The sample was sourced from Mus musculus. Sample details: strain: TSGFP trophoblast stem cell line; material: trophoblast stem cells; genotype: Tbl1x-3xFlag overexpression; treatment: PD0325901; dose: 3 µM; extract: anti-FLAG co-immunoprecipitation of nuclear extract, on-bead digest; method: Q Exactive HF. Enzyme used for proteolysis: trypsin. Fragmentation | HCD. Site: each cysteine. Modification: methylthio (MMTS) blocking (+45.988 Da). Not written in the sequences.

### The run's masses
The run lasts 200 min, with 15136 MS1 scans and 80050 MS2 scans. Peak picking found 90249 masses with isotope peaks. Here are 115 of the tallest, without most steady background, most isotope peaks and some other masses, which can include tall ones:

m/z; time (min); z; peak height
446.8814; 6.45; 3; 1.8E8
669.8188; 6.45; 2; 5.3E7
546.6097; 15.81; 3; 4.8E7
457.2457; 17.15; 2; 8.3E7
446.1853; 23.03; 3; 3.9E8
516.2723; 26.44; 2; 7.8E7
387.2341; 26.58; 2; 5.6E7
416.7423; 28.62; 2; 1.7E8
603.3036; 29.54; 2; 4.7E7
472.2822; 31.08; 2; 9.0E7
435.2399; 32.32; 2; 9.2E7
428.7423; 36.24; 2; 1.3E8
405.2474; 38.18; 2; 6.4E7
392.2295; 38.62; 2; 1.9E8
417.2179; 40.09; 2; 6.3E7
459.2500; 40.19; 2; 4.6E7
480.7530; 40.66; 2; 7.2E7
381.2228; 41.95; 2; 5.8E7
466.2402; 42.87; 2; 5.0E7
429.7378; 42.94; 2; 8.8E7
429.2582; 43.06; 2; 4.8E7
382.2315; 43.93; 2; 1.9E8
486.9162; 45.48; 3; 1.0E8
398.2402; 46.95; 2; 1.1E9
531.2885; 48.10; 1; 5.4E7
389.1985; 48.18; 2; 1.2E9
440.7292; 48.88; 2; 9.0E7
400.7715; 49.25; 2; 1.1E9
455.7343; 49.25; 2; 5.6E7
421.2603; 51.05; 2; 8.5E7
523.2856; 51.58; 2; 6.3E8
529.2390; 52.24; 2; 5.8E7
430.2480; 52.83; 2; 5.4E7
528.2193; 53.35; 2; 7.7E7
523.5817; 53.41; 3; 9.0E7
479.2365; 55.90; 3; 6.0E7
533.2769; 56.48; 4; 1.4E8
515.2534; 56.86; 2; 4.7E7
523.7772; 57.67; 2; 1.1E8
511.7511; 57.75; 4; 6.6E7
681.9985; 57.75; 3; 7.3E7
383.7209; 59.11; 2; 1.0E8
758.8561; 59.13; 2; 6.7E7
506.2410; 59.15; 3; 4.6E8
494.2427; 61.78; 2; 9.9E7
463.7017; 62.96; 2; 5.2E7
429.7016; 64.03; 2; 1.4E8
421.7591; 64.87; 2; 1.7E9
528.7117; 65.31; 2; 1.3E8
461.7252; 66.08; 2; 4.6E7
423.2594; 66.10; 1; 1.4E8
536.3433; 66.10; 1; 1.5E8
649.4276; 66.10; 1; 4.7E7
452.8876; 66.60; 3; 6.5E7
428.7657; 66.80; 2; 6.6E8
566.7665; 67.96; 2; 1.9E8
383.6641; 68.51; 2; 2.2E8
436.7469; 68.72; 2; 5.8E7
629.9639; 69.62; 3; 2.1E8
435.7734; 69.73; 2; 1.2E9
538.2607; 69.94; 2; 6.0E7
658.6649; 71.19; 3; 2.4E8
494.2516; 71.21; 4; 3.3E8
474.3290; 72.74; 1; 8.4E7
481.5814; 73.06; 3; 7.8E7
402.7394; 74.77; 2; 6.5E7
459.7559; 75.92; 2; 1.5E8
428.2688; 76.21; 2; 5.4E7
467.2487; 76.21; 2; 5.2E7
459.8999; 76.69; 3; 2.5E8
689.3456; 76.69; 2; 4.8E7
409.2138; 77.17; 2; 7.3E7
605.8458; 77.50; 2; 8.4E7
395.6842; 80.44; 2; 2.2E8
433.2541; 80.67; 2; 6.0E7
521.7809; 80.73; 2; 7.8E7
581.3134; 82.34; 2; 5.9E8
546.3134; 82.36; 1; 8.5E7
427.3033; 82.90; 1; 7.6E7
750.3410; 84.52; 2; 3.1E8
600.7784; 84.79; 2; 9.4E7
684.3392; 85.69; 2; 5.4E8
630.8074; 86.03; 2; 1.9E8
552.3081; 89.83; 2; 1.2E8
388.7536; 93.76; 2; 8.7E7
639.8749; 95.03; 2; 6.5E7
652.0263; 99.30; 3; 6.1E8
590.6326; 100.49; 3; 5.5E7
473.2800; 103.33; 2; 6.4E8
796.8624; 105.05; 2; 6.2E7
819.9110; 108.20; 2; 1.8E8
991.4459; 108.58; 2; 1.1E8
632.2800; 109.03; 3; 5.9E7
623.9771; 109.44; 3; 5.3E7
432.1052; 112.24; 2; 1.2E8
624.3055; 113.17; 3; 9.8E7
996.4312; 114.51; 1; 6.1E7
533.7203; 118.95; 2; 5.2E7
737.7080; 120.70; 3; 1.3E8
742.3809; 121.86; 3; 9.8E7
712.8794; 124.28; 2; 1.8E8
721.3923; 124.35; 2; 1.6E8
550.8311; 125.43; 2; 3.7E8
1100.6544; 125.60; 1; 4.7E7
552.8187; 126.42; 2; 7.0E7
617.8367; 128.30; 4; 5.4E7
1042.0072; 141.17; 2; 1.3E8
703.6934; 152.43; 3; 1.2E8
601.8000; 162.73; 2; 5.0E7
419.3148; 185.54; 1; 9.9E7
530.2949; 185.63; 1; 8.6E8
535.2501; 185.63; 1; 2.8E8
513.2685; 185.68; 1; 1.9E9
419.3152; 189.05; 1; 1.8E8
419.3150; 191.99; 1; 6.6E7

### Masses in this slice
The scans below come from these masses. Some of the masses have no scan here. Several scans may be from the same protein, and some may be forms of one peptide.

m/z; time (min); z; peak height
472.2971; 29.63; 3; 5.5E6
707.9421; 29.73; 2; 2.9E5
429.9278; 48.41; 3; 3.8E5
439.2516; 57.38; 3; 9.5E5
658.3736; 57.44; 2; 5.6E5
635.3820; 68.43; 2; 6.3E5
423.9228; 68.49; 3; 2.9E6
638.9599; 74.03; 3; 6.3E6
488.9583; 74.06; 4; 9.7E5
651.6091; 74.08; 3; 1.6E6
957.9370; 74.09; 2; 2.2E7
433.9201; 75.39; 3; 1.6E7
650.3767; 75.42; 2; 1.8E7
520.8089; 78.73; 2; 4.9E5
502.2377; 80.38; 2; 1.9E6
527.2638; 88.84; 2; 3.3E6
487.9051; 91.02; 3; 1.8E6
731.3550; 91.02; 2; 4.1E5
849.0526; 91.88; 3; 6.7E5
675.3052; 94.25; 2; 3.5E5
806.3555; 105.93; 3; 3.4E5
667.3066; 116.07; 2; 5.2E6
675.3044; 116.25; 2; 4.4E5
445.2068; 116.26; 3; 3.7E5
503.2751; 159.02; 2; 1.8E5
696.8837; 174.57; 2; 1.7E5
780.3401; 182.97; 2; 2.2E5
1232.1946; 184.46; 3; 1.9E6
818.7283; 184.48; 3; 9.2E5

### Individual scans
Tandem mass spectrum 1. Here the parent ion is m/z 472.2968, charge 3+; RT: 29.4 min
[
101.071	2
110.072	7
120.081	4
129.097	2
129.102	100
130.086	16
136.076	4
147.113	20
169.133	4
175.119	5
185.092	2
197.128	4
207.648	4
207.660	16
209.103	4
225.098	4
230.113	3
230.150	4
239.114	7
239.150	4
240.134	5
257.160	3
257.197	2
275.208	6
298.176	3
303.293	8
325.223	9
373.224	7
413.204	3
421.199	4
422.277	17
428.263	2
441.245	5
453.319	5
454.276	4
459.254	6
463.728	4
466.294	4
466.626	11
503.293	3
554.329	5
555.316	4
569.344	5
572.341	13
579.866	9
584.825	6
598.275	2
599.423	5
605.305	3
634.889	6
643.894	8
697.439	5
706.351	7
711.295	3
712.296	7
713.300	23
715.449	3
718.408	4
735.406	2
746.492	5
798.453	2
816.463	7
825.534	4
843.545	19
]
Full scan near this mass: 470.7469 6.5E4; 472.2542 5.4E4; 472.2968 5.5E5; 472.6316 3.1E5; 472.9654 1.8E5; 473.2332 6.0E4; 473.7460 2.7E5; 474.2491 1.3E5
Peptide candidates:
- KQTTLPFKPVKK (confidence 99%)
Protein: DNA topoisomerase 2-alpha (Top2a, Q01320)
Assignments: [(129.102, "y1-18"), (147.113, "y1"), (843.545, "y7"), (422.277, "y7^2+"), (130.086, "y1-17"), (572.341, "b5"), (466.626, "precursor-17^3+"), (325.223, "internal KPV"), (579.866, "y10^2+"), (643.894, "y11^2+"), (373.224, "internal PFK"), (816.463, "b7"), (634.889, "b11^2+"), (459.254, "b4"), (275.208, "y2"), (599.423, "y5"), (746.492, "y6"), (554.329, "b5-18"), (697.439, "internal PFKPVK"), (569.344, "internal PFKPV"), (240.134, "b2-17"), (441.245, "b4-18"), (453.319, "y4-18"), (466.294, "precursor-18^3+"), (120.081, "b2-18^2+"), (239.150, "b2-18"), (555.316, "b5-17"), (257.160, "b2"), (257.197, "y2-18"), (101.071, "immonium Q"), (798.453, "b7-18")]

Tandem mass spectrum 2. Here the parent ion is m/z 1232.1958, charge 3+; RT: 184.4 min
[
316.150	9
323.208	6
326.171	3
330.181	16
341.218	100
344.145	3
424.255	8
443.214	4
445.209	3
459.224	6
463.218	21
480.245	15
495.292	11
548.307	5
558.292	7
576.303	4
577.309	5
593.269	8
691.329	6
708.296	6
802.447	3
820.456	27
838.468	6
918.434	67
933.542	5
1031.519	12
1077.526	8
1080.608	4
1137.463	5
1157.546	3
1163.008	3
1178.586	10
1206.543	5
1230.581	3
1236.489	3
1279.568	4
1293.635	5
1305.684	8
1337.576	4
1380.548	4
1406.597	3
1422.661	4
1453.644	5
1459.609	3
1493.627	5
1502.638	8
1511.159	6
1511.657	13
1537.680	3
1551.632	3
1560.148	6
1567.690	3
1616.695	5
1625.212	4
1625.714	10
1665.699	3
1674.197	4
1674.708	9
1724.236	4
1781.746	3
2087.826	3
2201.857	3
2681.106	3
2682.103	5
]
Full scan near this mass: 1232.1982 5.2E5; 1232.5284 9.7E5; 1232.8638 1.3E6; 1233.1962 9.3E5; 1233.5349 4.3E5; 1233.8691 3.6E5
Peptide candidates:
- FTVDLDSDEDFSGLDEKDEDEDFLPLDAT(+79.97)PPK (confidence 98%)
Protein: DNA topoisomerase 2-alpha (Top2a, Q01320)
Assignments: [(341.218, "y3"), (918.434, "y8"), (820.456, "y8-98"), (463.218, "b4"), (330.181, "b3-18"), (1511.657, "y27-98^2+ isotope"), (1031.519, "y9"), (495.292, "y5-98"), (1625.714, "y29-98^2+ isotope"), (1178.586, "y10"), (1674.708, "y29^2+ isotope"), (316.150, "internal TVD"), (593.269, "y5"), (1502.638, "y26^2+"), (424.255, "y4-98"), (558.292, "b5-18"), (1560.148, "y27^2+"), (1511.159, "y27-98^2+"), (708.296, "y6"), (323.208, "y3-18"), (691.329, "b6"), (548.307, "a5"), (1137.463, "b10"), (933.542, "y9-98"), (1616.695, "y28^2+"), (1453.644, "y26-98^2+"), (1493.627, "y26-18^2+"), (1625.212, "y29-98^2+"), (576.303, "b5"), (443.214, "internal VDLD"), (1080.608, "y10-98"), (1279.568, "y22^2+"), (1422.661, "y12"), (1674.197, "y29^2+"), (326.171, "internal PLD"), (1781.746, "y15"), (445.209, "b4-18"), (1567.690, "y28-98^2+"), (1537.680, "y13"), (344.145, "internal DLD"), (1230.581, "y22-98^2+"), (1665.699, "y29-17^2+")]

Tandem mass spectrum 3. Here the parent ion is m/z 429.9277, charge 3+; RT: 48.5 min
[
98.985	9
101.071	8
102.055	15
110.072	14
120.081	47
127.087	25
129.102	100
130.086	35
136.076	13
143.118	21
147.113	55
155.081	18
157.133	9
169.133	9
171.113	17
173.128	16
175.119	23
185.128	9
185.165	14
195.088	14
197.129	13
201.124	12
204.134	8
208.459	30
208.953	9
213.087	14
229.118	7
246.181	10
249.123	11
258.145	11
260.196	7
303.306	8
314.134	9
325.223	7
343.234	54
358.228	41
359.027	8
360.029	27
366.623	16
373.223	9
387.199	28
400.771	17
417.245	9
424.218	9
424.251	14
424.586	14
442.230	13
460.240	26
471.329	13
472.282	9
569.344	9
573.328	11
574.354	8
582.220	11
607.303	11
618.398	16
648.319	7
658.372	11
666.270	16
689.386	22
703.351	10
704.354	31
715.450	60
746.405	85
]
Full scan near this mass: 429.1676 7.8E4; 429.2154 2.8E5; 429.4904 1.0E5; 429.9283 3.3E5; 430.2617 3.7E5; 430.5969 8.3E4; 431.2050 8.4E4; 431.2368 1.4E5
Peptide candidates:
- KQ(+0.98)TTLPFKPVK (confidence 99%)
Protein: DNA topoisomerase 2-alpha (Top2a, Q01320)
Assignments: [(129.102, "y1-18"), (715.450, "y6"), (147.113, "y1"), (343.234, "y3"), (120.081, "immonium F"), (358.228, "y6^2+"), (130.086, "y1-17"), (460.240, "b4"), (618.398, "y5"), (424.586, "precursor-17^3+ isotope"), (424.251, "precursor-17^3+"), (471.329, "y4"), (442.230, "b4-18"), (258.145, "b2"), (573.328, "b5"), (246.181, "y2"), (373.223, "internal PFK"), (569.344, "internal PFKPV"), (325.223, "y3-18")]

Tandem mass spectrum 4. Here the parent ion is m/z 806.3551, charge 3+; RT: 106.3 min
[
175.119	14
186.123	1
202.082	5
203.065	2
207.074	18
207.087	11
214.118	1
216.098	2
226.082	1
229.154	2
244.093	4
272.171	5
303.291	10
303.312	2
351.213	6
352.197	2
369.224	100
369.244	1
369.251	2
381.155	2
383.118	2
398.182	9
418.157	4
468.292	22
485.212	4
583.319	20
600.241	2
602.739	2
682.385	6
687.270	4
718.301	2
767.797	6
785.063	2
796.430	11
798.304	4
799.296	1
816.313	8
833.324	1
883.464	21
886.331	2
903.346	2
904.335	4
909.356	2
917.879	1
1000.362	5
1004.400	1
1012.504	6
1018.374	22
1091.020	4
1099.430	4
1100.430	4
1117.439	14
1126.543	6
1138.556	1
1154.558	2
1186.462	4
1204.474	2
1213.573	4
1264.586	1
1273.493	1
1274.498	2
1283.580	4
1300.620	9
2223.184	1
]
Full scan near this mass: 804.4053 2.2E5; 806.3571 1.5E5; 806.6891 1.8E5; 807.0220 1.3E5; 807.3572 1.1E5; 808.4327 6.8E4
Peptide candidates:
- NPWSDSESDVSSNESNVDVPPR (confidence 98%)
Protein: DNA topoisomerase 2-alpha (Top2a, Q01320)
Assignments: [(369.224, "y3"), (1018.374, "b9"), (468.292, "y4"), (883.464, "y8"), (583.319, "y5"), (175.119, "y1"), (1117.439, "b10"), (796.430, "y7"), (1300.620, "y12"), (398.182, "b3"), (816.313, "b7"), (682.385, "y6"), (1012.504, "y9"), (1126.543, "y10"), (351.213, "y3-18"), (202.082, "internal SN"), (1000.362, "b9-18"), (272.171, "y2"), (1213.573, "y11"), (485.212, "b4"), (687.270, "b6"), (1100.430, "b10-18 isotope"), (244.093, "internal NE"), (418.157, "internal SSNE"), (1283.580, "y12-17"), (798.304, "b7-18"), (1186.462, "b11-18"), (1099.430, "b10-18"), (600.241, "b5"), (903.346, "b8"), (352.197, "y3-17"), (1204.474, "b11"), (203.065, "internal SD"), (381.155, "b3-17"), (1274.498, "b12-18 isotope"), (216.098, "internal NE-28"), (226.082, "internal NE-18"), (214.118, "internal NV"), (1273.493, "b12-18"), (186.123, "internal NV-28")]

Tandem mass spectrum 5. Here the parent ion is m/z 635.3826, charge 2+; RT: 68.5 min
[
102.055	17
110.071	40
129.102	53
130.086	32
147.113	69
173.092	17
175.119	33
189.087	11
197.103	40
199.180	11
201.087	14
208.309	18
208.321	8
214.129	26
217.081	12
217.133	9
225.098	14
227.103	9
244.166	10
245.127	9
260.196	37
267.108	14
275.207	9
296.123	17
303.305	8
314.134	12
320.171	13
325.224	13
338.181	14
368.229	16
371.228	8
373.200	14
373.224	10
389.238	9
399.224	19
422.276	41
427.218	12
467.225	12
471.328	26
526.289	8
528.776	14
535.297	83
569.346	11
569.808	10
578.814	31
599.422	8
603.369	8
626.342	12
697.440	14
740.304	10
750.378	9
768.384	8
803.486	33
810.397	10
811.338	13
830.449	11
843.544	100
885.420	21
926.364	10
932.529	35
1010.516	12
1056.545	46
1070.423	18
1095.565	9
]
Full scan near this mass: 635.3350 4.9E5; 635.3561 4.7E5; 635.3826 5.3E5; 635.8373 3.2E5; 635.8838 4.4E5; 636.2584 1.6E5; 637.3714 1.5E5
Against scan 1, this peptide measures about 145.12 Da lighter. Recurring here: scan 1's y1, y2, y5, y7 and y7^2+. Moved by the same mass: that scan's b4 to 314.134 (b3 here), b5 to 427.218 (b4 here).
Peptide candidates:
- (-17.03)-QTTLPFKPVKK (confidence 99%)
Protein: DNA topoisomerase 2-alpha (Top2a, Q01320)
Assignments: [(843.544, "y7"), (147.113, "y1"), (129.102, "y1-18"), (422.276, "y7^2+"), (130.086, "y1-17"), (471.328, "y4"), (399.224, "a4"), (296.123, "b3-18"), (697.440, "internal PFKPVK"), (325.224, "internal KPV"), (427.218, "b4"), (314.134, "b3"), (569.346, "internal PFKPV"), (373.224, "internal PFK"), (275.207, "y2"), (599.422, "y5")]
Probable co-eluting peptide: LSHETVTIELK, 2+, precursor 635.36. Ions: y2 260.196, b3 338.181, y3 389.238, b4 467.225, y5 603.369, b7 768.384, y7 803.486, y8 932.529, b9 1010.516

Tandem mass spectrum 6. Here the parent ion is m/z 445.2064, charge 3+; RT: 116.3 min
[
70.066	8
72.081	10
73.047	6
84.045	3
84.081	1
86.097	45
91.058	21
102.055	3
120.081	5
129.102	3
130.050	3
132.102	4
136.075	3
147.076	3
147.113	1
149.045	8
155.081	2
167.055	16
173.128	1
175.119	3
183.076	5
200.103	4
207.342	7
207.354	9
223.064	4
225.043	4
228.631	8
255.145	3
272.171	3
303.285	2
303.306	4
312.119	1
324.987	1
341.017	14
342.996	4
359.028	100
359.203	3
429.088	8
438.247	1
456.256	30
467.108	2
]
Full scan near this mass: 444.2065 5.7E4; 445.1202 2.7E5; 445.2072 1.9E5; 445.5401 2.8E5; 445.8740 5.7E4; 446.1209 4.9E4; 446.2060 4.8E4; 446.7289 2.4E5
Peptide candidates:
- AQMCADVLPSPR (confidence 90%)
Protein: DNA topoisomerase 2-alpha (Top2a, Q01320)
Assignments: [(86.097, "immonium L/I"), (456.256, "y4"), (72.081, "immonium V"), (70.066, "immonium P"), (228.631, "y4^2+"), (183.076, "b2-17"), (200.103, "b2"), (255.145, "y2-17"), (84.045, "immonium Q-17"), (272.171, "y2"), (359.203, "y3"), (175.119, "y1"), (467.108, "internal MCAD"), (438.247, "y4-18")]

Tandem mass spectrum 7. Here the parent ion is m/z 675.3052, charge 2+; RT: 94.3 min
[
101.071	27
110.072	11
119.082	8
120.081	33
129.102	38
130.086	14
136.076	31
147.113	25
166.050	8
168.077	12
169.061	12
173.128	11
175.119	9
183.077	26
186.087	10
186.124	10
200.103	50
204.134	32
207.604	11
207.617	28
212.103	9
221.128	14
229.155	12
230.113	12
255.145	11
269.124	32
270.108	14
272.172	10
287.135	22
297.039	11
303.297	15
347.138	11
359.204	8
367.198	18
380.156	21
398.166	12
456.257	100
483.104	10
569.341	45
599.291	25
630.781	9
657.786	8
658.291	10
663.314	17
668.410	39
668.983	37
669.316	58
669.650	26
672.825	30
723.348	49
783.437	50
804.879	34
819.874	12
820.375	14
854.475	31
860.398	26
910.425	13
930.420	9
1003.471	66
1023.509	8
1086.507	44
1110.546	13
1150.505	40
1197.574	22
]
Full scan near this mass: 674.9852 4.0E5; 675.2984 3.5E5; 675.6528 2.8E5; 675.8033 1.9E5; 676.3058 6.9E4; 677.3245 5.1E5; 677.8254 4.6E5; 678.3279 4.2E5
Relative to scan 6, this peptide measures about 16.00 Da heavier. Shared peaks include that scan's b2, y1, y2, y3 and y4.
Peptide candidates:
- AQM(+15.99)CADVLPSPR (confidence 99%)
Protein: DNA topoisomerase 2-alpha (Top2a, Q01320)
Assignments: [(456.257, "y4"), (1003.471, "y9"), (200.103, "b2"), (783.437, "y7"), (569.341, "y5"), (1086.507, "y10-64"), (1150.505, "y10"), (668.410, "y6"), (854.475, "y8"), (101.071, "immonium Q"), (183.077, "b2-17"), (347.138, "b3"), (255.145, "y2-17"), (272.172, "y2"), (483.104, "internal M(+15.99)CAD"), (175.119, "y1"), (630.781, "y11-18^2+"), (359.204, "y3")]
Probable co-eluting peptide: QGTQYTFSSIEREEYGK, 3+, precursor 674.98. Ions: y1 147.113, b2 186.087, y2 204.134, b3 287.135, y3 367.198, y7 910.425, y8 1023.509, y9 1110.546, y10 1197.574

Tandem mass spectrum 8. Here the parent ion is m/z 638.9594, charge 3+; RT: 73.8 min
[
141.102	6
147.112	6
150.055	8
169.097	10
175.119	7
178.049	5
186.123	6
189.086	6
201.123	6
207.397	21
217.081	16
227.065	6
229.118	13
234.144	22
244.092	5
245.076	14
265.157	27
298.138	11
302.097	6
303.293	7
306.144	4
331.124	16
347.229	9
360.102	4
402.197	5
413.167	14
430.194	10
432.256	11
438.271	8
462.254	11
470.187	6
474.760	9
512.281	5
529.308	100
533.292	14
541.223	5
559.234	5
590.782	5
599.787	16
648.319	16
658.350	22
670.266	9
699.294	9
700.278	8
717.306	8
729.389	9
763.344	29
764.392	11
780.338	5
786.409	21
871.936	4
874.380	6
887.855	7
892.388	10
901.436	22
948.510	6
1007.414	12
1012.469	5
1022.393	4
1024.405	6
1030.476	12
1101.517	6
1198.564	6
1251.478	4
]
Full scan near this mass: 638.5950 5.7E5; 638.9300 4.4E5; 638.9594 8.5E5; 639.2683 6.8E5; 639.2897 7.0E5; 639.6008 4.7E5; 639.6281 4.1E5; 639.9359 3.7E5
Peptide candidates:
- SENVEGTPAEDGAEPGSLR (confidence 99%)
Protein: DNA topoisomerase 2-alpha (Top2a, Q01320)
Assignments: [(529.308, "y5"), (265.157, "y5^2+"), (658.350, "y6"), (901.436, "y9"), (786.409, "y8"), (599.787, "y12^2+"), (331.124, "b3"), (217.081, "b2"), (413.167, "b4-17"), (245.076, "internal ED"), (229.118, "internal VE"), (1030.476, "y10"), (432.256, "y4"), (298.138, "internal PAE"), (430.194, "b4"), (169.097, "internal PA"), (699.294, "b7-18"), (729.389, "y7"), (717.306, "b7"), (700.278, "b7-17"), (175.119, "y1"), (1101.517, "y11"), (201.123, "internal SL"), (1198.564, "y12"), (227.065, "internal ED-18"), (189.086, "a2"), (302.097, "internal EDG"), (141.102, "internal PA-28"), (470.187, "internal PAEDG"), (402.197, "a4"), (244.092, "internal EN"), (559.234, "b5"), (541.223, "b5-18"), (590.782, "y12-18^2+"), (512.281, "y5-17"), (1012.469, "y10-18")]

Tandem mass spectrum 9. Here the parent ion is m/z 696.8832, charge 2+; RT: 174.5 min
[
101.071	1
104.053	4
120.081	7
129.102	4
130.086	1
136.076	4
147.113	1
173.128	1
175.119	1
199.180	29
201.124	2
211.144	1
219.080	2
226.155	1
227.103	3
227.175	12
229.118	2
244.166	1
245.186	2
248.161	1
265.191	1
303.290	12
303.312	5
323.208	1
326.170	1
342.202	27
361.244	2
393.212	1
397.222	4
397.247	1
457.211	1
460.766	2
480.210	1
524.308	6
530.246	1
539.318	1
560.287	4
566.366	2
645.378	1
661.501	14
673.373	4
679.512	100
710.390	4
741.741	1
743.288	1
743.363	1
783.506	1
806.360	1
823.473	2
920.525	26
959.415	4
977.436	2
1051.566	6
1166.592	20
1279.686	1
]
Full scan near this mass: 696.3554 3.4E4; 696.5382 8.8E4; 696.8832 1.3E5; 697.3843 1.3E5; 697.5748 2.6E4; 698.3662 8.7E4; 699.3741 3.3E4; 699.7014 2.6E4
Peptide candidates:
- LLDMPLWYLTK (confidence 99%)
Protein: DNA topoisomerase 2-alpha (Top2a, Q01320)
Assignments: [(199.180, "a2"), (342.202, "b3"), (920.525, "y7"), (1166.592, "y9"), (227.175, "b2"), (524.308, "y4"), (1051.566, "y8"), (104.053, "immonium M"), (560.287, "internal PLWY"), (136.076, "immonium Y"), (397.222, "internal PLW"), (673.373, "internal PLWYL"), (129.102, "y1-18"), (710.390, "y5"), (229.118, "internal LD"), (361.244, "y3"), (460.766, "y7^2+"), (823.473, "y6"), (201.124, "internal LD-28"), (211.144, "internal PL"), (1279.686, "y10"), (248.161, "y2"), (147.113, "y1"), (130.086, "y1-17"), (457.211, "internal LDMP")]

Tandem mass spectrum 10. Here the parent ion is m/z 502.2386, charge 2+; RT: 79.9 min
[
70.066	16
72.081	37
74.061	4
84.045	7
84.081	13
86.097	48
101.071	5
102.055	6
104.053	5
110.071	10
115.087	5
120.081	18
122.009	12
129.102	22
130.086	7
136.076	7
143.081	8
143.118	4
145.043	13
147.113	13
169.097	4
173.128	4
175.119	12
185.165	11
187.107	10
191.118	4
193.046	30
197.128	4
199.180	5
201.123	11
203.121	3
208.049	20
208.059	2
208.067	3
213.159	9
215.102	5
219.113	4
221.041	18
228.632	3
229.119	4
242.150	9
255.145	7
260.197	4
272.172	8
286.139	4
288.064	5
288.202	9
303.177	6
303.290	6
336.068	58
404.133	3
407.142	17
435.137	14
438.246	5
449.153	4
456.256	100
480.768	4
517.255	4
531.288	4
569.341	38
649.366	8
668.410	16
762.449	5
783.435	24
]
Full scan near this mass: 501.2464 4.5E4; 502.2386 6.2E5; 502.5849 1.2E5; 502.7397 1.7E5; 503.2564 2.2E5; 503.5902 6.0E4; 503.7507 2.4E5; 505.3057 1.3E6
Against scan 6, this peptide measures about 330.13 Da lighter. Shared peaks include that scan's y1, y2, y4 and y4^2+.
Peptide candidates:
- CADVLPSPR (confidence 99%)
Protein: DNA topoisomerase 2-alpha (Top2a, Q01320)
Assignments: [(456.256, "y4"), (336.068, "b3"), (86.097, "immonium L/I"), (569.341, "y5"), (72.081, "immonium V"), (193.046, "a2"), (783.435, "y7"), (221.041, "b2"), (407.142, "a4"), (70.066, "immonium P"), (668.410, "y6"), (435.137, "b4"), (122.009, "a1"), (175.119, "y1"), (185.165, "internal VL-28"), (187.107, "internal DV-28"), (213.159, "internal VL"), (272.172, "y2"), (255.145, "y2-17"), (438.246, "y4-18"), (215.102, "internal DV"), (286.139, "internal ADV"), (228.632, "y4^2+")]

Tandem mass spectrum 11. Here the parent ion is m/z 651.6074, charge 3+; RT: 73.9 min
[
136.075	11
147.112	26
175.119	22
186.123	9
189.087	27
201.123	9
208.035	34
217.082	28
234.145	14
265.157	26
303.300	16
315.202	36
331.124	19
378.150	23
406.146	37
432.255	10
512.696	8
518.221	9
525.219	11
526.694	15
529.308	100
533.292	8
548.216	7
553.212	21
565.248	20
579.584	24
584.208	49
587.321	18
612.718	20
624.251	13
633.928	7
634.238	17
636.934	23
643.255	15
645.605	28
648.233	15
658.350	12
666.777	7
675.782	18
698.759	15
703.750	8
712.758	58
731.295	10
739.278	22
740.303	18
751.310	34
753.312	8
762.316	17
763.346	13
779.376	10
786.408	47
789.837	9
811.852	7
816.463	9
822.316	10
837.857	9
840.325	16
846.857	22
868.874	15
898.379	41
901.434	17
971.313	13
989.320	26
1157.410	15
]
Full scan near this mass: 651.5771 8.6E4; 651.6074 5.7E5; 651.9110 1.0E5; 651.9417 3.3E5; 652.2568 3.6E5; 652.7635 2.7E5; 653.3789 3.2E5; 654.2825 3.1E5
Against scan 8, the neutral mass is about 37.94 Da heavier. Shared peaks include that scan's b3, y1, y4, y5, y5^2+, y6, y8 and y9.
Peptide candidates:
- SENVEGTPAEDGAEPGSLR + a calcium ion in place of two protons (+37.947 Da) (site open) (confidence 90%)
Protein: DNA topoisomerase 2-alpha (Top2a, Q01320)
Assignments: [(529.308, "y5"), (786.408, "y8"), (217.082, "b2"), (645.605, "precursor-18^3+"), (189.087, "a2"), (265.157, "y5^2+"), (579.584, "y17^3+"), (175.119, "y1"), (331.124, "b3"), (762.316, "y15^2+"), (901.434, "y9"), (868.874, "y17^2+"), (658.350, "y6"), (432.255, "y4"), (753.312, "y15-18^2+"), (811.852, "y16^2+")]

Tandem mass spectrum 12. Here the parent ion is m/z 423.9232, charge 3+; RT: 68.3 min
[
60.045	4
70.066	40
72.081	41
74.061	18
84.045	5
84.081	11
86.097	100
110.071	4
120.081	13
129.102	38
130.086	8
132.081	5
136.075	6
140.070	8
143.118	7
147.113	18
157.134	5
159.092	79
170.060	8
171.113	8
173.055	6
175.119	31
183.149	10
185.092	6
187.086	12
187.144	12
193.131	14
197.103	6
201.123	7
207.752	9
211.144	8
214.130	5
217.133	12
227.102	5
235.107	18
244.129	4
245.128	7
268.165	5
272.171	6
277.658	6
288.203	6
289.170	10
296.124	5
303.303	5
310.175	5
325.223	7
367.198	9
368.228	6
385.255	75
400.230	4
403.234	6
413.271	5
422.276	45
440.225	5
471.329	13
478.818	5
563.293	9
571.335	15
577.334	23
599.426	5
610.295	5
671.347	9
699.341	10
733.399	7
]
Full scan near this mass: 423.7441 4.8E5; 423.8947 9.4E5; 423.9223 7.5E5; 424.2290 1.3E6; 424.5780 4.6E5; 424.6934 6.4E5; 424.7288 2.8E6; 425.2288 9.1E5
Same neutral mass as scan 5, in a different charge state and at about the same time. Recurring here: scan 5's y1, y4, y5 and y7^2+.
Peptide candidates:
- (-17.03)-QTTLPFKPVKK (confidence 95%)
Protein: DNA topoisomerase 2-alpha (Top2a, Q01320)
Assignments: [(86.097, "immonium L/I"), (422.276, "y7^2+"), (72.081, "immonium V"), (70.066, "immonium P"), (129.102, "y1-18"), (74.061, "y1^2+"), (147.113, "y1"), (471.329, "y4"), (120.081, "immonium F"), (84.081, "immonium K-17"), (671.347, "b6"), (130.086, "y1-17"), (325.223, "internal KPV"), (185.092, "a2"), (478.818, "y8^2+"), (599.426, "y5"), (84.045, "a1"), (296.124, "b3-18")]

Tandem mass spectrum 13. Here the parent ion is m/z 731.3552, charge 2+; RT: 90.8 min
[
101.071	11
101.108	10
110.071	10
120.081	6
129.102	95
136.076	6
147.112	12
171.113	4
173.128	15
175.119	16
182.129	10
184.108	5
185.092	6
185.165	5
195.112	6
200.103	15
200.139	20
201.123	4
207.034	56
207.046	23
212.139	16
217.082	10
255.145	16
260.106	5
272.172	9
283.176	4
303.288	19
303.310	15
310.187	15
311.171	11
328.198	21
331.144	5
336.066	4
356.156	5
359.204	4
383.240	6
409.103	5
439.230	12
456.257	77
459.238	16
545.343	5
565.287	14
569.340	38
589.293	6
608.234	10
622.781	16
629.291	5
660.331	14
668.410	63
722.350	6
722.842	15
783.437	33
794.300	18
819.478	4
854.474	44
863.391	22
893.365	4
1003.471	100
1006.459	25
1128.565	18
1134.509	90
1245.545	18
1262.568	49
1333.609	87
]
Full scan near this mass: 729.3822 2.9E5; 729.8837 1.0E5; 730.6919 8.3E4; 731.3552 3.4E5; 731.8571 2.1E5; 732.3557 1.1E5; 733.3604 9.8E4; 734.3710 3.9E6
Relative to scan 6, this peptide measures about 128.10 Da heavier. Shared peaks include scan 6's y1, y2, y3 and y4. Shifted by that mass: scan 6's b2 to 328.198 (b3 here).
Peptide candidates:
- KAQMCADVLPSPR (confidence 99%)
Protein: DNA topoisomerase 2-alpha (Top2a, Q01320)
Assignments: [(1003.471, "y9"), (1134.509, "y10"), (1333.609, "y12"), (456.257, "y4"), (668.410, "y6"), (1262.568, "y11"), (854.474, "y8"), (569.340, "y5"), (783.437, "y7"), (1006.459, "b9"), (328.198, "b3"), (200.139, "b2"), (794.300, "b7"), (1245.545, "y11-17"), (622.781, "y11-18^2+"), (175.119, "y1"), (459.238, "b4"), (255.145, "y2-17"), (310.187, "b3-18"), (722.842, "precursor-17^2+"), (200.103, "internal AQ"), (439.230, "y4-17"), (101.071, "immonium Q"), (311.171, "b3-17"), (101.108, "a1"), (608.234, "b5"), (182.129, "b2-18"), (272.172, "y2"), (185.092, "internal PS"), (722.350, "precursor-18^2+"), (331.144, "internal AQM"), (260.106, "internal QM"), (409.103, "internal QMC"), (893.365, "b8"), (336.066, "internal CAD"), (359.204, "y3")]

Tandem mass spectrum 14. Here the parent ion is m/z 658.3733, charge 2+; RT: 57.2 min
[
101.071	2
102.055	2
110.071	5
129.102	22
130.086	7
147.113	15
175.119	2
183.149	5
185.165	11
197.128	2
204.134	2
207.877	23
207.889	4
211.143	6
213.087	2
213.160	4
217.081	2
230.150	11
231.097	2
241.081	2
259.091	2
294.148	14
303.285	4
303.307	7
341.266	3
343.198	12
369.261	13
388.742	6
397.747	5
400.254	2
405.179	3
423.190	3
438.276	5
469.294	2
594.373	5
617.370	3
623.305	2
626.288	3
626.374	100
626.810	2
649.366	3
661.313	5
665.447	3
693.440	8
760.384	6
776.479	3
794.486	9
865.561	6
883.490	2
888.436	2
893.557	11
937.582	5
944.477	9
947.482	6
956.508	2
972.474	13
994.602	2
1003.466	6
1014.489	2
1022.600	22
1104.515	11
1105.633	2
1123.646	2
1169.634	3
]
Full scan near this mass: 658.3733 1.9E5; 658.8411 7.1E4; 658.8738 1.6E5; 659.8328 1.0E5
Peptide candidates:
- RVIPQVTVEM(+15.99)K (confidence 99%)
Protein: DNA topoisomerase 2-alpha (Top2a, Q01320)
Assignments: [(626.374, "precursor-64^2+"), (1022.600, "b9"), (129.102, "y1-18"), (147.113, "y1"), (294.148, "y2"), (369.261, "b3"), (893.557, "b8"), (230.150, "y2-64"), (794.486, "b7"), (693.440, "b6"), (130.086, "y1-17"), (947.482, "y8"), (865.561, "a8"), (388.742, "b7-18^2+"), (594.373, "b5"), (397.747, "b7^2+"), (438.276, "b8-18^2+"), (405.179, "y3-18"), (665.447, "a6"), (649.366, "precursor-18^2+"), (341.266, "a3"), (423.190, "y3"), (776.479, "b7-18"), (1169.634, "b10"), (623.305, "y5"), (102.055, "immonium E"), (883.490, "y8-64"), (1105.633, "b10-64"), (994.602, "a9"), (101.071, "immonium Q")]

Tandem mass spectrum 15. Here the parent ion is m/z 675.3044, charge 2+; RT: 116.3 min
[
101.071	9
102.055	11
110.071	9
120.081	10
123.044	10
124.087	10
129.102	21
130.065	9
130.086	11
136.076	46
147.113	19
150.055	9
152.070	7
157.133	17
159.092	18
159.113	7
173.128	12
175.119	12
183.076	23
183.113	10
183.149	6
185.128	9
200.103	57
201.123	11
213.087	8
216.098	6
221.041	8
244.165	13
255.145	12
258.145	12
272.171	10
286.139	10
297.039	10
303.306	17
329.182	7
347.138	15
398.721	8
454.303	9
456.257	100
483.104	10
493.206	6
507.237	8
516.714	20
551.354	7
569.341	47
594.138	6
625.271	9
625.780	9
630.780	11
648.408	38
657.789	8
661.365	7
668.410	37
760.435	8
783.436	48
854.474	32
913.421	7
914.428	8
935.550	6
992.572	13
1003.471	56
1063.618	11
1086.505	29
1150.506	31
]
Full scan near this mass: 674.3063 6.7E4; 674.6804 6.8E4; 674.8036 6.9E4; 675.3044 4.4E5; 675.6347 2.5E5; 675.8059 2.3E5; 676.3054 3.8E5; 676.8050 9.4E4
The same precursor as scan 7, but 22 min later. Shared peaks include scan 7's y2, y4, y5, y6, y7, y8, y9 and y10.
Peptide candidates:
- AQM(+15.99)CADVLPSPR (confidence 99%)
Protein: DNA topoisomerase 2-alpha (Top2a, Q01320)
Assignments: [(456.257, "y4"), (200.103, "b2"), (1003.471, "y9"), (783.436, "y7"), (569.341, "y5"), (668.410, "y6"), (854.474, "y8"), (1150.506, "y10"), (1086.505, "y10-64"), (183.076, "b2-17"), (347.138, "b3"), (255.145, "y2-17"), (175.119, "y1"), (630.780, "y11-18^2+"), (286.139, "internal ADV"), (297.039, "internal M(+15.99)C"), (483.104, "internal M(+15.99)CAD"), (272.171, "y2"), (101.071, "immonium Q"), (221.041, "internal CA")]

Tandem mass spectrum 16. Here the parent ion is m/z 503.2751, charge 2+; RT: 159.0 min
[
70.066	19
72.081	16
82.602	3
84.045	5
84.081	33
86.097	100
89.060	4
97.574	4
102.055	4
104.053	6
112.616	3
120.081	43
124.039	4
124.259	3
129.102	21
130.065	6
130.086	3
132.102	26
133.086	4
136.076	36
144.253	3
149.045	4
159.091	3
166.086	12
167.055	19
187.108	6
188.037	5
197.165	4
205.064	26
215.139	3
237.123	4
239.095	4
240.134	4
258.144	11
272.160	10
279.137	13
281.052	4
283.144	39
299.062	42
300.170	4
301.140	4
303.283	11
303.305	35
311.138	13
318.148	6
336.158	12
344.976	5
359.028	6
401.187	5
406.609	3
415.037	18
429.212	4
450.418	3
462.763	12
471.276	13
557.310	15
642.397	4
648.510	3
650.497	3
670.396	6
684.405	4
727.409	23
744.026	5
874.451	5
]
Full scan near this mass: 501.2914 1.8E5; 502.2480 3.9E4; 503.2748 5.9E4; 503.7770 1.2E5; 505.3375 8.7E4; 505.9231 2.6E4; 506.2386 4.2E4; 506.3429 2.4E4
Peptide candidates:
- KEWLLGM(+15.99)L (confidence 99%)
Protein: DNA topoisomerase 2-alpha (Top2a, Q01320)
Assignments: [(86.097, "immonium L/I"), (84.081, "immonium K-17"), (132.102, "y1"), (727.409, "b6"), (557.310, "b4"), (279.137, "y2"), (471.276, "precursor-64^2+"), (336.158, "y3"), (258.144, "b2"), (272.160, "y3-64"), (670.396, "b5"), (104.053, "immonium M"), (318.148, "y3-18"), (874.451, "b7"), (84.045, "immonium E-18"), (642.397, "a5"), (240.134, "b2-18"), (684.405, "y6-64"), (429.212, "b7-17^2+"), (102.055, "immonium E"), (215.139, "y2-64"), (159.091, "immonium W")]

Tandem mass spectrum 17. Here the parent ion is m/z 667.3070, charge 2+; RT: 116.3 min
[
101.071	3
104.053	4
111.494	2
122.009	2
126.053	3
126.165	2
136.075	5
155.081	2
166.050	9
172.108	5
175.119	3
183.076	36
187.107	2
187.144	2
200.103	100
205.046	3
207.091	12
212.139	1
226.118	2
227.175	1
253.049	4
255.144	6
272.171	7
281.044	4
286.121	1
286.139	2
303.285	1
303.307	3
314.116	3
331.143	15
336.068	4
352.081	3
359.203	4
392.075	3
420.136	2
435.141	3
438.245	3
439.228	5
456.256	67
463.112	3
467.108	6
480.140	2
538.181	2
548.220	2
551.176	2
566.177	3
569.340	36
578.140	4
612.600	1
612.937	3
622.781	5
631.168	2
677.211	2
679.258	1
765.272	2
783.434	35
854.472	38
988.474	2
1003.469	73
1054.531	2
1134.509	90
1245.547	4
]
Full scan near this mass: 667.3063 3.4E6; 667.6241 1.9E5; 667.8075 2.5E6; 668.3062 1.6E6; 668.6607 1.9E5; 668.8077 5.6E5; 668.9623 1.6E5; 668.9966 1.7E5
Same neutral mass as scan 6, at another charge and at about the same time. Shared peaks include that scan's b2, y1, y2, y3 and y4.
Peptide candidates:
- AQMCADVLPSPR (confidence 99%)
Protein: DNA topoisomerase 2-alpha (Top2a, Q01320)
Assignments: [(200.103, "b2"), (1134.509, "y10"), (1003.469, "y9"), (456.256, "y4"), (854.472, "y8"), (183.076, "b2-17"), (569.340, "y5"), (783.434, "y7"), (331.143, "b3"), (272.171, "y2"), (467.108, "internal MCAD"), (255.144, "y2-17"), (622.781, "y11-18^2+"), (439.228, "y4-17"), (172.108, "a2"), (336.068, "internal CAD"), (104.053, "immonium M"), (253.049, "internal MC-28"), (359.203, "y3"), (281.044, "internal MC"), (1245.547, "y11-17"), (352.081, "internal MCA"), (463.112, "b4-17"), (175.119, "y1"), (438.245, "y4-18"), (101.071, "immonium Q"), (314.116, "b3-17"), (480.140, "b4"), (286.139, "internal ADV"), (765.272, "b7"), (551.176, "b5")]

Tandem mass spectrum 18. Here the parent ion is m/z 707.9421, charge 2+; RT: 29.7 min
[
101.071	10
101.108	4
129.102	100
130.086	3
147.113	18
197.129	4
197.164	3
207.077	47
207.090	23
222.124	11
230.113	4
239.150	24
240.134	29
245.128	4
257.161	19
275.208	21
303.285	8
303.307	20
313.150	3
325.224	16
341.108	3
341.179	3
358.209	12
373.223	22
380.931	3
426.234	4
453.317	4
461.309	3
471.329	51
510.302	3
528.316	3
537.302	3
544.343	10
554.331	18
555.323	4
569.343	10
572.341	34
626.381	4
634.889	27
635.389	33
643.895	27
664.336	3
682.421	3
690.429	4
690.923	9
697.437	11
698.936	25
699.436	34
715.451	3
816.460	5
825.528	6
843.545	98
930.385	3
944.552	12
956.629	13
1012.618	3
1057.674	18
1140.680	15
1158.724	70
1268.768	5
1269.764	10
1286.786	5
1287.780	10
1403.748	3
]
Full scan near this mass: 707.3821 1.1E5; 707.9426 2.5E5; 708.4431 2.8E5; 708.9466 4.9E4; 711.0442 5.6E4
The same neutral mass as scan 1, in a different charge state and at about the same time. Recurring here: scan 1's b2, b5, b7, b11^2+, y1, y2, y7 and y11^2+.
Peptide candidates:
- KQTTLPFKPVKK (confidence 99%)
Protein: DNA topoisomerase 2-alpha (Top2a, Q01320)
Assignments: [(129.102, "y1-18"), (843.545, "y7"), (1158.724, "y10"), (471.329, "y4"), (699.436, "precursor-17^2+"), (572.341, "b5"), (635.389, "b11^2+ isotope"), (240.134, "b2-17"), (634.889, "b11^2+"), (643.895, "y11^2+"), (698.936, "precursor-18^2+"), (239.150, "b2-18"), (373.223, "internal PFK"), (275.208, "y2"), (257.161, "b2"), (1057.674, "y9"), (554.331, "b5-18"), (147.113, "y1"), (325.224, "internal KPV"), (1140.680, "b10"), (956.629, "y8"), (944.552, "b8"), (358.209, "b3"), (697.437, "internal PFKPVK"), (101.071, "immonium Q"), (569.343, "internal PFKPV"), (544.343, "a5"), (1269.764, "y11-17"), (1268.768, "b11"), (1286.786, "y11"), (816.460, "b7"), (245.128, "internal PF"), (197.129, "internal PV"), (626.381, "b11-17^2+"), (453.317, "y4-18"), (101.108, "a1"), (230.113, "internal QT"), (341.179, "b3-17"), (130.086, "y1-17")]

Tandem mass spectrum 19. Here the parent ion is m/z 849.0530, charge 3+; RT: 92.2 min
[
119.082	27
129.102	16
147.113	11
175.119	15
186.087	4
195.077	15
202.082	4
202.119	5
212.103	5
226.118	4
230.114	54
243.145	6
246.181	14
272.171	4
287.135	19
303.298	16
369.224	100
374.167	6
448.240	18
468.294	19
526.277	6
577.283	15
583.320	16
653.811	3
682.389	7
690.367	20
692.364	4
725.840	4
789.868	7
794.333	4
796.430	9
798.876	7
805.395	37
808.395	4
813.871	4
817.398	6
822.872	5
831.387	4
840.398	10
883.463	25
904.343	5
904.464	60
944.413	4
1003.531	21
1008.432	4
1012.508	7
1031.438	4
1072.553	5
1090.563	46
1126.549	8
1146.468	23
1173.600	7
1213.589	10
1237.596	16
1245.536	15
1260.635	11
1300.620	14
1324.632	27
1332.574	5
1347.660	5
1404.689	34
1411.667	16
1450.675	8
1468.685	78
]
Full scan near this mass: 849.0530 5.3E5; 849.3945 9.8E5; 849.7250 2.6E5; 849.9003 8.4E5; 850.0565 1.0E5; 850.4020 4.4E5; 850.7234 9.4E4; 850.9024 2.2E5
Compared with scan 4, the neutral mass is about 128.09 Da heavier. Shared peaks include scan 4's y5, y6, y7, y8, y9, y10, y11 and y12. Shifted by that mass: scan 4's b3 to 526.277 (b4 here), b7 to 944.413 (b8 here), b8 to 1031.438 (b9 here), b9 to 1146.468 (b10 here), b10 to 1245.536 (b11 here).
Peptide candidates:
- KNPWSDSESDVSSNESNVDVPPR (confidence 99%)
Protein: DNA topoisomerase 2-alpha (Top2a, Q01320)
Assignments: [(369.224, "y3"), (883.463, "y8"), (1146.468, "b10"), (468.294, "y4"), (583.320, "y5"), (1245.536, "b11"), (175.119, "y1"), (1300.620, "y12"), (1213.589, "y11"), (796.430, "y7"), (1126.549, "y10"), (682.389, "y6"), (1012.508, "y9"), (243.145, "b2"), (526.277, "b4"), (1332.574, "b12"), (272.171, "y2"), (944.413, "b8"), (1031.438, "b9"), (226.118, "b2-17")]

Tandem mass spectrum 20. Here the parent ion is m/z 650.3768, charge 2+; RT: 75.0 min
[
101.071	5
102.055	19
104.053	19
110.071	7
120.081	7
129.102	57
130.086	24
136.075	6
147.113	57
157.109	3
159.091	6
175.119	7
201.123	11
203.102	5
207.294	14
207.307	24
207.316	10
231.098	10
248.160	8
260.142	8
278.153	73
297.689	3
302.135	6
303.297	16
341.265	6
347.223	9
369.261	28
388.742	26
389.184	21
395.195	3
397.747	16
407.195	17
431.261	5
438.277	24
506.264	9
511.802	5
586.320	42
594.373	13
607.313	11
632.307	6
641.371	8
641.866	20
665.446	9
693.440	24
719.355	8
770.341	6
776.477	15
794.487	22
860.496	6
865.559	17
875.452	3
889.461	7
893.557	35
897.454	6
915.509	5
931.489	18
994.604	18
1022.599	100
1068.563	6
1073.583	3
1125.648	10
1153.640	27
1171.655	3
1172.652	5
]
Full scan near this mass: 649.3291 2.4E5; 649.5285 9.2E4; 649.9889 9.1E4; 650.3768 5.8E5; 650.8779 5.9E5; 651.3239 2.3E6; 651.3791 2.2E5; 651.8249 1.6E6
Compared with scan 14, this peptide measures about 15.99 Da lighter. Recurring here: scan 14's b3, b5, b6, b7, b7^2+, b8, b9 and y1. Shifted by that mass: that scan's b10 to 1153.640, y2 to 278.153, y3 to 407.195, y5 to 607.313, y8 to 931.489.
Peptide candidates:
- RVIPQVTVEMK (confidence 99%)
Protein: DNA topoisomerase 2-alpha (Top2a, Q01320)
Assignments: [(1022.599, "b9"), (278.153, "y2"), (147.113, "y1"), (129.102, "y1-18"), (893.557, "b8"), (369.261, "b3"), (1153.640, "b10"), (388.742, "b7-18^2+"), (130.086, "y1-17"), (693.440, "b6"), (438.277, "b8-18^2+"), (794.487, "b7"), (389.184, "y3-18"), (641.866, "precursor-17^2+"), (102.055, "immonium E"), (104.053, "immonium M"), (931.489, "y8"), (994.604, "a9"), (407.195, "y3"), (865.559, "a8"), (397.747, "b7^2+"), (776.477, "b7-18"), (594.373, "b5"), (607.313, "y5"), (201.123, "internal VT"), (1125.648, "a10"), (506.264, "y4"), (665.446, "a6"), (347.223, "b6^2+"), (260.142, "y2-18"), (641.371, "precursor-18^2+"), (341.265, "a3"), (511.802, "b9^2+"), (101.071, "immonium Q"), (297.689, "b5^2+")]

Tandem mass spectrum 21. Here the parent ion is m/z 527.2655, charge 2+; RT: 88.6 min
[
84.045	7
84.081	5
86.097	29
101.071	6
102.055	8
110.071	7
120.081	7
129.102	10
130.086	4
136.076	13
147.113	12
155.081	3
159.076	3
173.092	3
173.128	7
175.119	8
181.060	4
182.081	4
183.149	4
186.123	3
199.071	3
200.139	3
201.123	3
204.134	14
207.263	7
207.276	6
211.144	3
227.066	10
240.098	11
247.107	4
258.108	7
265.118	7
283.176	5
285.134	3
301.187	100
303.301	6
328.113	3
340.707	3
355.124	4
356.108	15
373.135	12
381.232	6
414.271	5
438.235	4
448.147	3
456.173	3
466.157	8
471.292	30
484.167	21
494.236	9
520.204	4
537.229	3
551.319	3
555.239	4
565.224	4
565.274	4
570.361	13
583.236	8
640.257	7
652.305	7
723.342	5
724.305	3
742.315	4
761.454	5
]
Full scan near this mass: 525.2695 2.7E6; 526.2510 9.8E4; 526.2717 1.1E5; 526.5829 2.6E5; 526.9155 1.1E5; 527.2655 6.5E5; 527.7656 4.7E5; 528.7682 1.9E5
Peptide candidates:
- (-17.03)-QDEQVGLPGK (confidence 99%)
Protein: DNA topoisomerase 2-alpha (Top2a, Q01320)
Assignments: [(301.187, "y3"), (471.292, "y5"), (86.097, "immonium L/I"), (484.167, "b4"), (356.108, "b3"), (204.134, "y2"), (570.361, "y6"), (147.113, "y1"), (373.135, "internal DEQ"), (240.098, "internal EQ-18"), (129.102, "y1-18"), (227.066, "b2"), (102.055, "immonium E"), (583.236, "b5"), (466.157, "b4-18"), (258.108, "internal EQ"), (84.045, "a1"), (640.257, "b6"), (101.071, "immonium Q"), (283.176, "y3-18"), (84.081, "immonium K-17"), (414.271, "y4"), (555.239, "a5"), (130.086, "y1-17"), (565.224, "b5-18"), (355.124, "internal DEQ-18"), (183.149, "internal LP-28"), (211.144, "internal LP"), (456.173, "a4"), (155.081, "internal PG"), (199.071, "a2"), (328.113, "a3"), (186.123, "y2-18")]

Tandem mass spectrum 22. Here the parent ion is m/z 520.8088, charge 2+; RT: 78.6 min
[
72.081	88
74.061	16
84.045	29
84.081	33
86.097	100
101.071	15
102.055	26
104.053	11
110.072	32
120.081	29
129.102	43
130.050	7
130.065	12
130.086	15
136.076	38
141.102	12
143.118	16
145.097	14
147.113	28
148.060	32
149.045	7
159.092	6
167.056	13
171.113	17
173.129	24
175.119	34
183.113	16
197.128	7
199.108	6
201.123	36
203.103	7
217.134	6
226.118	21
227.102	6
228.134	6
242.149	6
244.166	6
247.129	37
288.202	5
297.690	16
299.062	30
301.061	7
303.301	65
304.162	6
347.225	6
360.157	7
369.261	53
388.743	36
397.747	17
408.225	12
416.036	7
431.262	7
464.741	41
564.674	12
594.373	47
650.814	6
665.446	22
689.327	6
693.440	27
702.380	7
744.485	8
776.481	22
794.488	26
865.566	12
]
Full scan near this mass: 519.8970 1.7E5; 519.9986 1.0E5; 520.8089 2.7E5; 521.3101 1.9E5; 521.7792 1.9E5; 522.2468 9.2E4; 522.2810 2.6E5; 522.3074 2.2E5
Against scan 20, the neutral mass is about 259.14 Da lighter. Recurring here: that scan's b3, b5, b5^2+, b6, b6^2+, b7 and b7^2+. Moved by the same mass: that scan's y3 to 148.060 (y1 here), y4 to 247.129 (y2 here).
Peptide candidates:
- RVIPQVTVE (confidence 95%)
Protein: DNA topoisomerase 2-alpha (Top2a, Q01320)
Assignments: [(86.097, "immonium L/I"), (72.081, "immonium V"), (369.261, "b3"), (594.373, "b5"), (247.129, "y2"), (388.743, "b7-18^2+"), (148.060, "y1"), (84.045, "immonium E-18"), (693.440, "b6"), (794.488, "b7"), (102.055, "immonium E"), (776.481, "b7-18"), (665.446, "a6"), (397.747, "b7^2+"), (74.061, "immonium T"), (297.690, "b5^2+"), (101.071, "immonium Q"), (130.050, "y1-18"), (347.225, "b6^2+")]

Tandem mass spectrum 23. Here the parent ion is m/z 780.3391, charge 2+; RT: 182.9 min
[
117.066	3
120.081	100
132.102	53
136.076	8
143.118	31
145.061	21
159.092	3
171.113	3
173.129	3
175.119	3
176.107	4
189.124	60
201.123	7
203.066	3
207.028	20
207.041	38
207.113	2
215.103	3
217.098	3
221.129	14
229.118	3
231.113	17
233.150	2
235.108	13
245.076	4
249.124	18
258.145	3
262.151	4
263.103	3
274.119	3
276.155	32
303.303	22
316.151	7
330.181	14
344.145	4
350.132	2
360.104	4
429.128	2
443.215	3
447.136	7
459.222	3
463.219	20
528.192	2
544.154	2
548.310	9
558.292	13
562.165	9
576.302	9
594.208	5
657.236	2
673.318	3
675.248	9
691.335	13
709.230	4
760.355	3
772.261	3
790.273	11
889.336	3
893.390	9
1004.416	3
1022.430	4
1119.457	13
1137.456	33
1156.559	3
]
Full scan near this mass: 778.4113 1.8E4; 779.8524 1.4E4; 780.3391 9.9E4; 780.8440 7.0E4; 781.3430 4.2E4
Compared with scan 2, this peptide measures about 2134.90 Da lighter. The peaks in common include that scan's b4, b5, b6 and b10.
Peptide candidates:
- FTVDLDSDEDFSGL (confidence 99%)
Protein: DNA topoisomerase 2-alpha (Top2a, Q01320)
Assignments: [(120.081, "immonium F"), (189.124, "y2"), (132.102, "y1"), (1137.456, "b10"), (276.155, "y3"), (145.061, "internal SG"), (463.219, "b4"), (249.124, "b2"), (231.113, "b2-18"), (330.181, "b3-18"), (221.129, "a2"), (691.335, "b6"), (558.292, "b5-18"), (235.108, "internal FS"), (1119.457, "b10-18"), (548.310, "a5"), (893.390, "b8"), (576.302, "b5"), (447.136, "internal DSDE"), (316.151, "internal TVD"), (201.123, "internal TV"), (360.104, "internal DED"), (245.076, "internal DE"), (1022.430, "b9"), (344.145, "internal DLD"), (171.113, "y2-18"), (263.103, "internal DF"), (117.066, "internal SG-28"), (229.118, "internal DL"), (1004.416, "b9-18"), (673.318, "b6-18"), (760.355, "b7-18"), (215.103, "internal VD"), (173.129, "internal TV-28"), (203.066, "internal DS"), (443.215, "internal VDLD"), (217.098, "internal FS-18"), (258.145, "y3-18"), (207.113, "internal FS-28"), (350.132, "internal DFS")]

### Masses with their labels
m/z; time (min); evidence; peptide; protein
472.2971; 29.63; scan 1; KQTTLPFKPVKK; Top2a
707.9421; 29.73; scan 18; KQTTLPFKPVKK; Top2a
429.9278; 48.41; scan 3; KQ(+0.98)TTLPFKPVK; Top2a
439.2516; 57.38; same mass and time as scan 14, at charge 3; RVIPQVTVEM(+15.99)K; Top2a
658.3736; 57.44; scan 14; RVIPQVTVEM(+15.99)K; Top2a
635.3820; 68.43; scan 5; (-17.03)-QTTLPFKPVKK; Top2a
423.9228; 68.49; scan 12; (-17.03)-QTTLPFKPVKK; Top2a
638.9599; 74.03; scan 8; SENVEGTPAEDGAEPGSLR; Top2a
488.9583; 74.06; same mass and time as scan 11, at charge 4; SENVEGTPAEDGAEPGSLR and a calcium ion in place of two protons (+37.947 Da), position not fixed by the fragments; Top2a
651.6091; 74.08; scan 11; SENVEGTPAEDGAEPGSLR plus a calcium ion in place of two protons (+37.947 Da), site not determined; Top2a
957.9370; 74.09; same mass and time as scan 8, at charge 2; SENVEGTPAEDGAEPGSLR; Top2a
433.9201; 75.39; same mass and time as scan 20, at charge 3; RVIPQVTVEMK; Top2a
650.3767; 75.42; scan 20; RVIPQVTVEMK; Top2a
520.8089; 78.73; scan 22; RVIPQVTVE; Top2a
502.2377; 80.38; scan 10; CADVLPSPR; Top2a
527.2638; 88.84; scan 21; (-17.03)-QDEQVGLPGK; Top2a
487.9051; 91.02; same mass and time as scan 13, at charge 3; KAQMCADVLPSPR; Top2a
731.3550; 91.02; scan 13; KAQMCADVLPSPR; Top2a
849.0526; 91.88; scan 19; KNPWSDSESDVSSNESNVDVPPR; Top2a
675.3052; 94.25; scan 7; AQM(+15.99)CADVLPSPR; Top2a
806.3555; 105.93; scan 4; NPWSDSESDVSSNESNVDVPPR; Top2a
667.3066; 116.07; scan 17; AQMCADVLPSPR; Top2a
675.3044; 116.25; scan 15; AQM(+15.99)CADVLPSPR; Top2a
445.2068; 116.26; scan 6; AQMCADVLPSPR; Top2a
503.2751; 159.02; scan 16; KEWLLGM(+15.99)L; Top2a
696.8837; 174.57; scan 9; LLDMPLWYLTK; Top2a
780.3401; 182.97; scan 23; FTVDLDSDEDFSGL; Top2a
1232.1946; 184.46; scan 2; FTVDLDSDEDFSGLDEKDEDEDFLPLDAT(+79.97)PPK; Top2a
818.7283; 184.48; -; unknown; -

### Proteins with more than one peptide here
- Scans 1, 2, 3, 4, 5, 6, 7, 8, 9, 10, 11, 12, 13, 14, 15, 16, 17, 18, 19, 20, 21, 22 and 23: 16 peptides of DNA topoisomerase 2-alpha (Top2a, Q01320). These scans cover residues 1033-1040, 1125-1135, 1184-1193, 1201-1213, 1216-1226, 1239-1257, 1272-1283, 1287-1309 and 1322-1353 of its 1528 residues.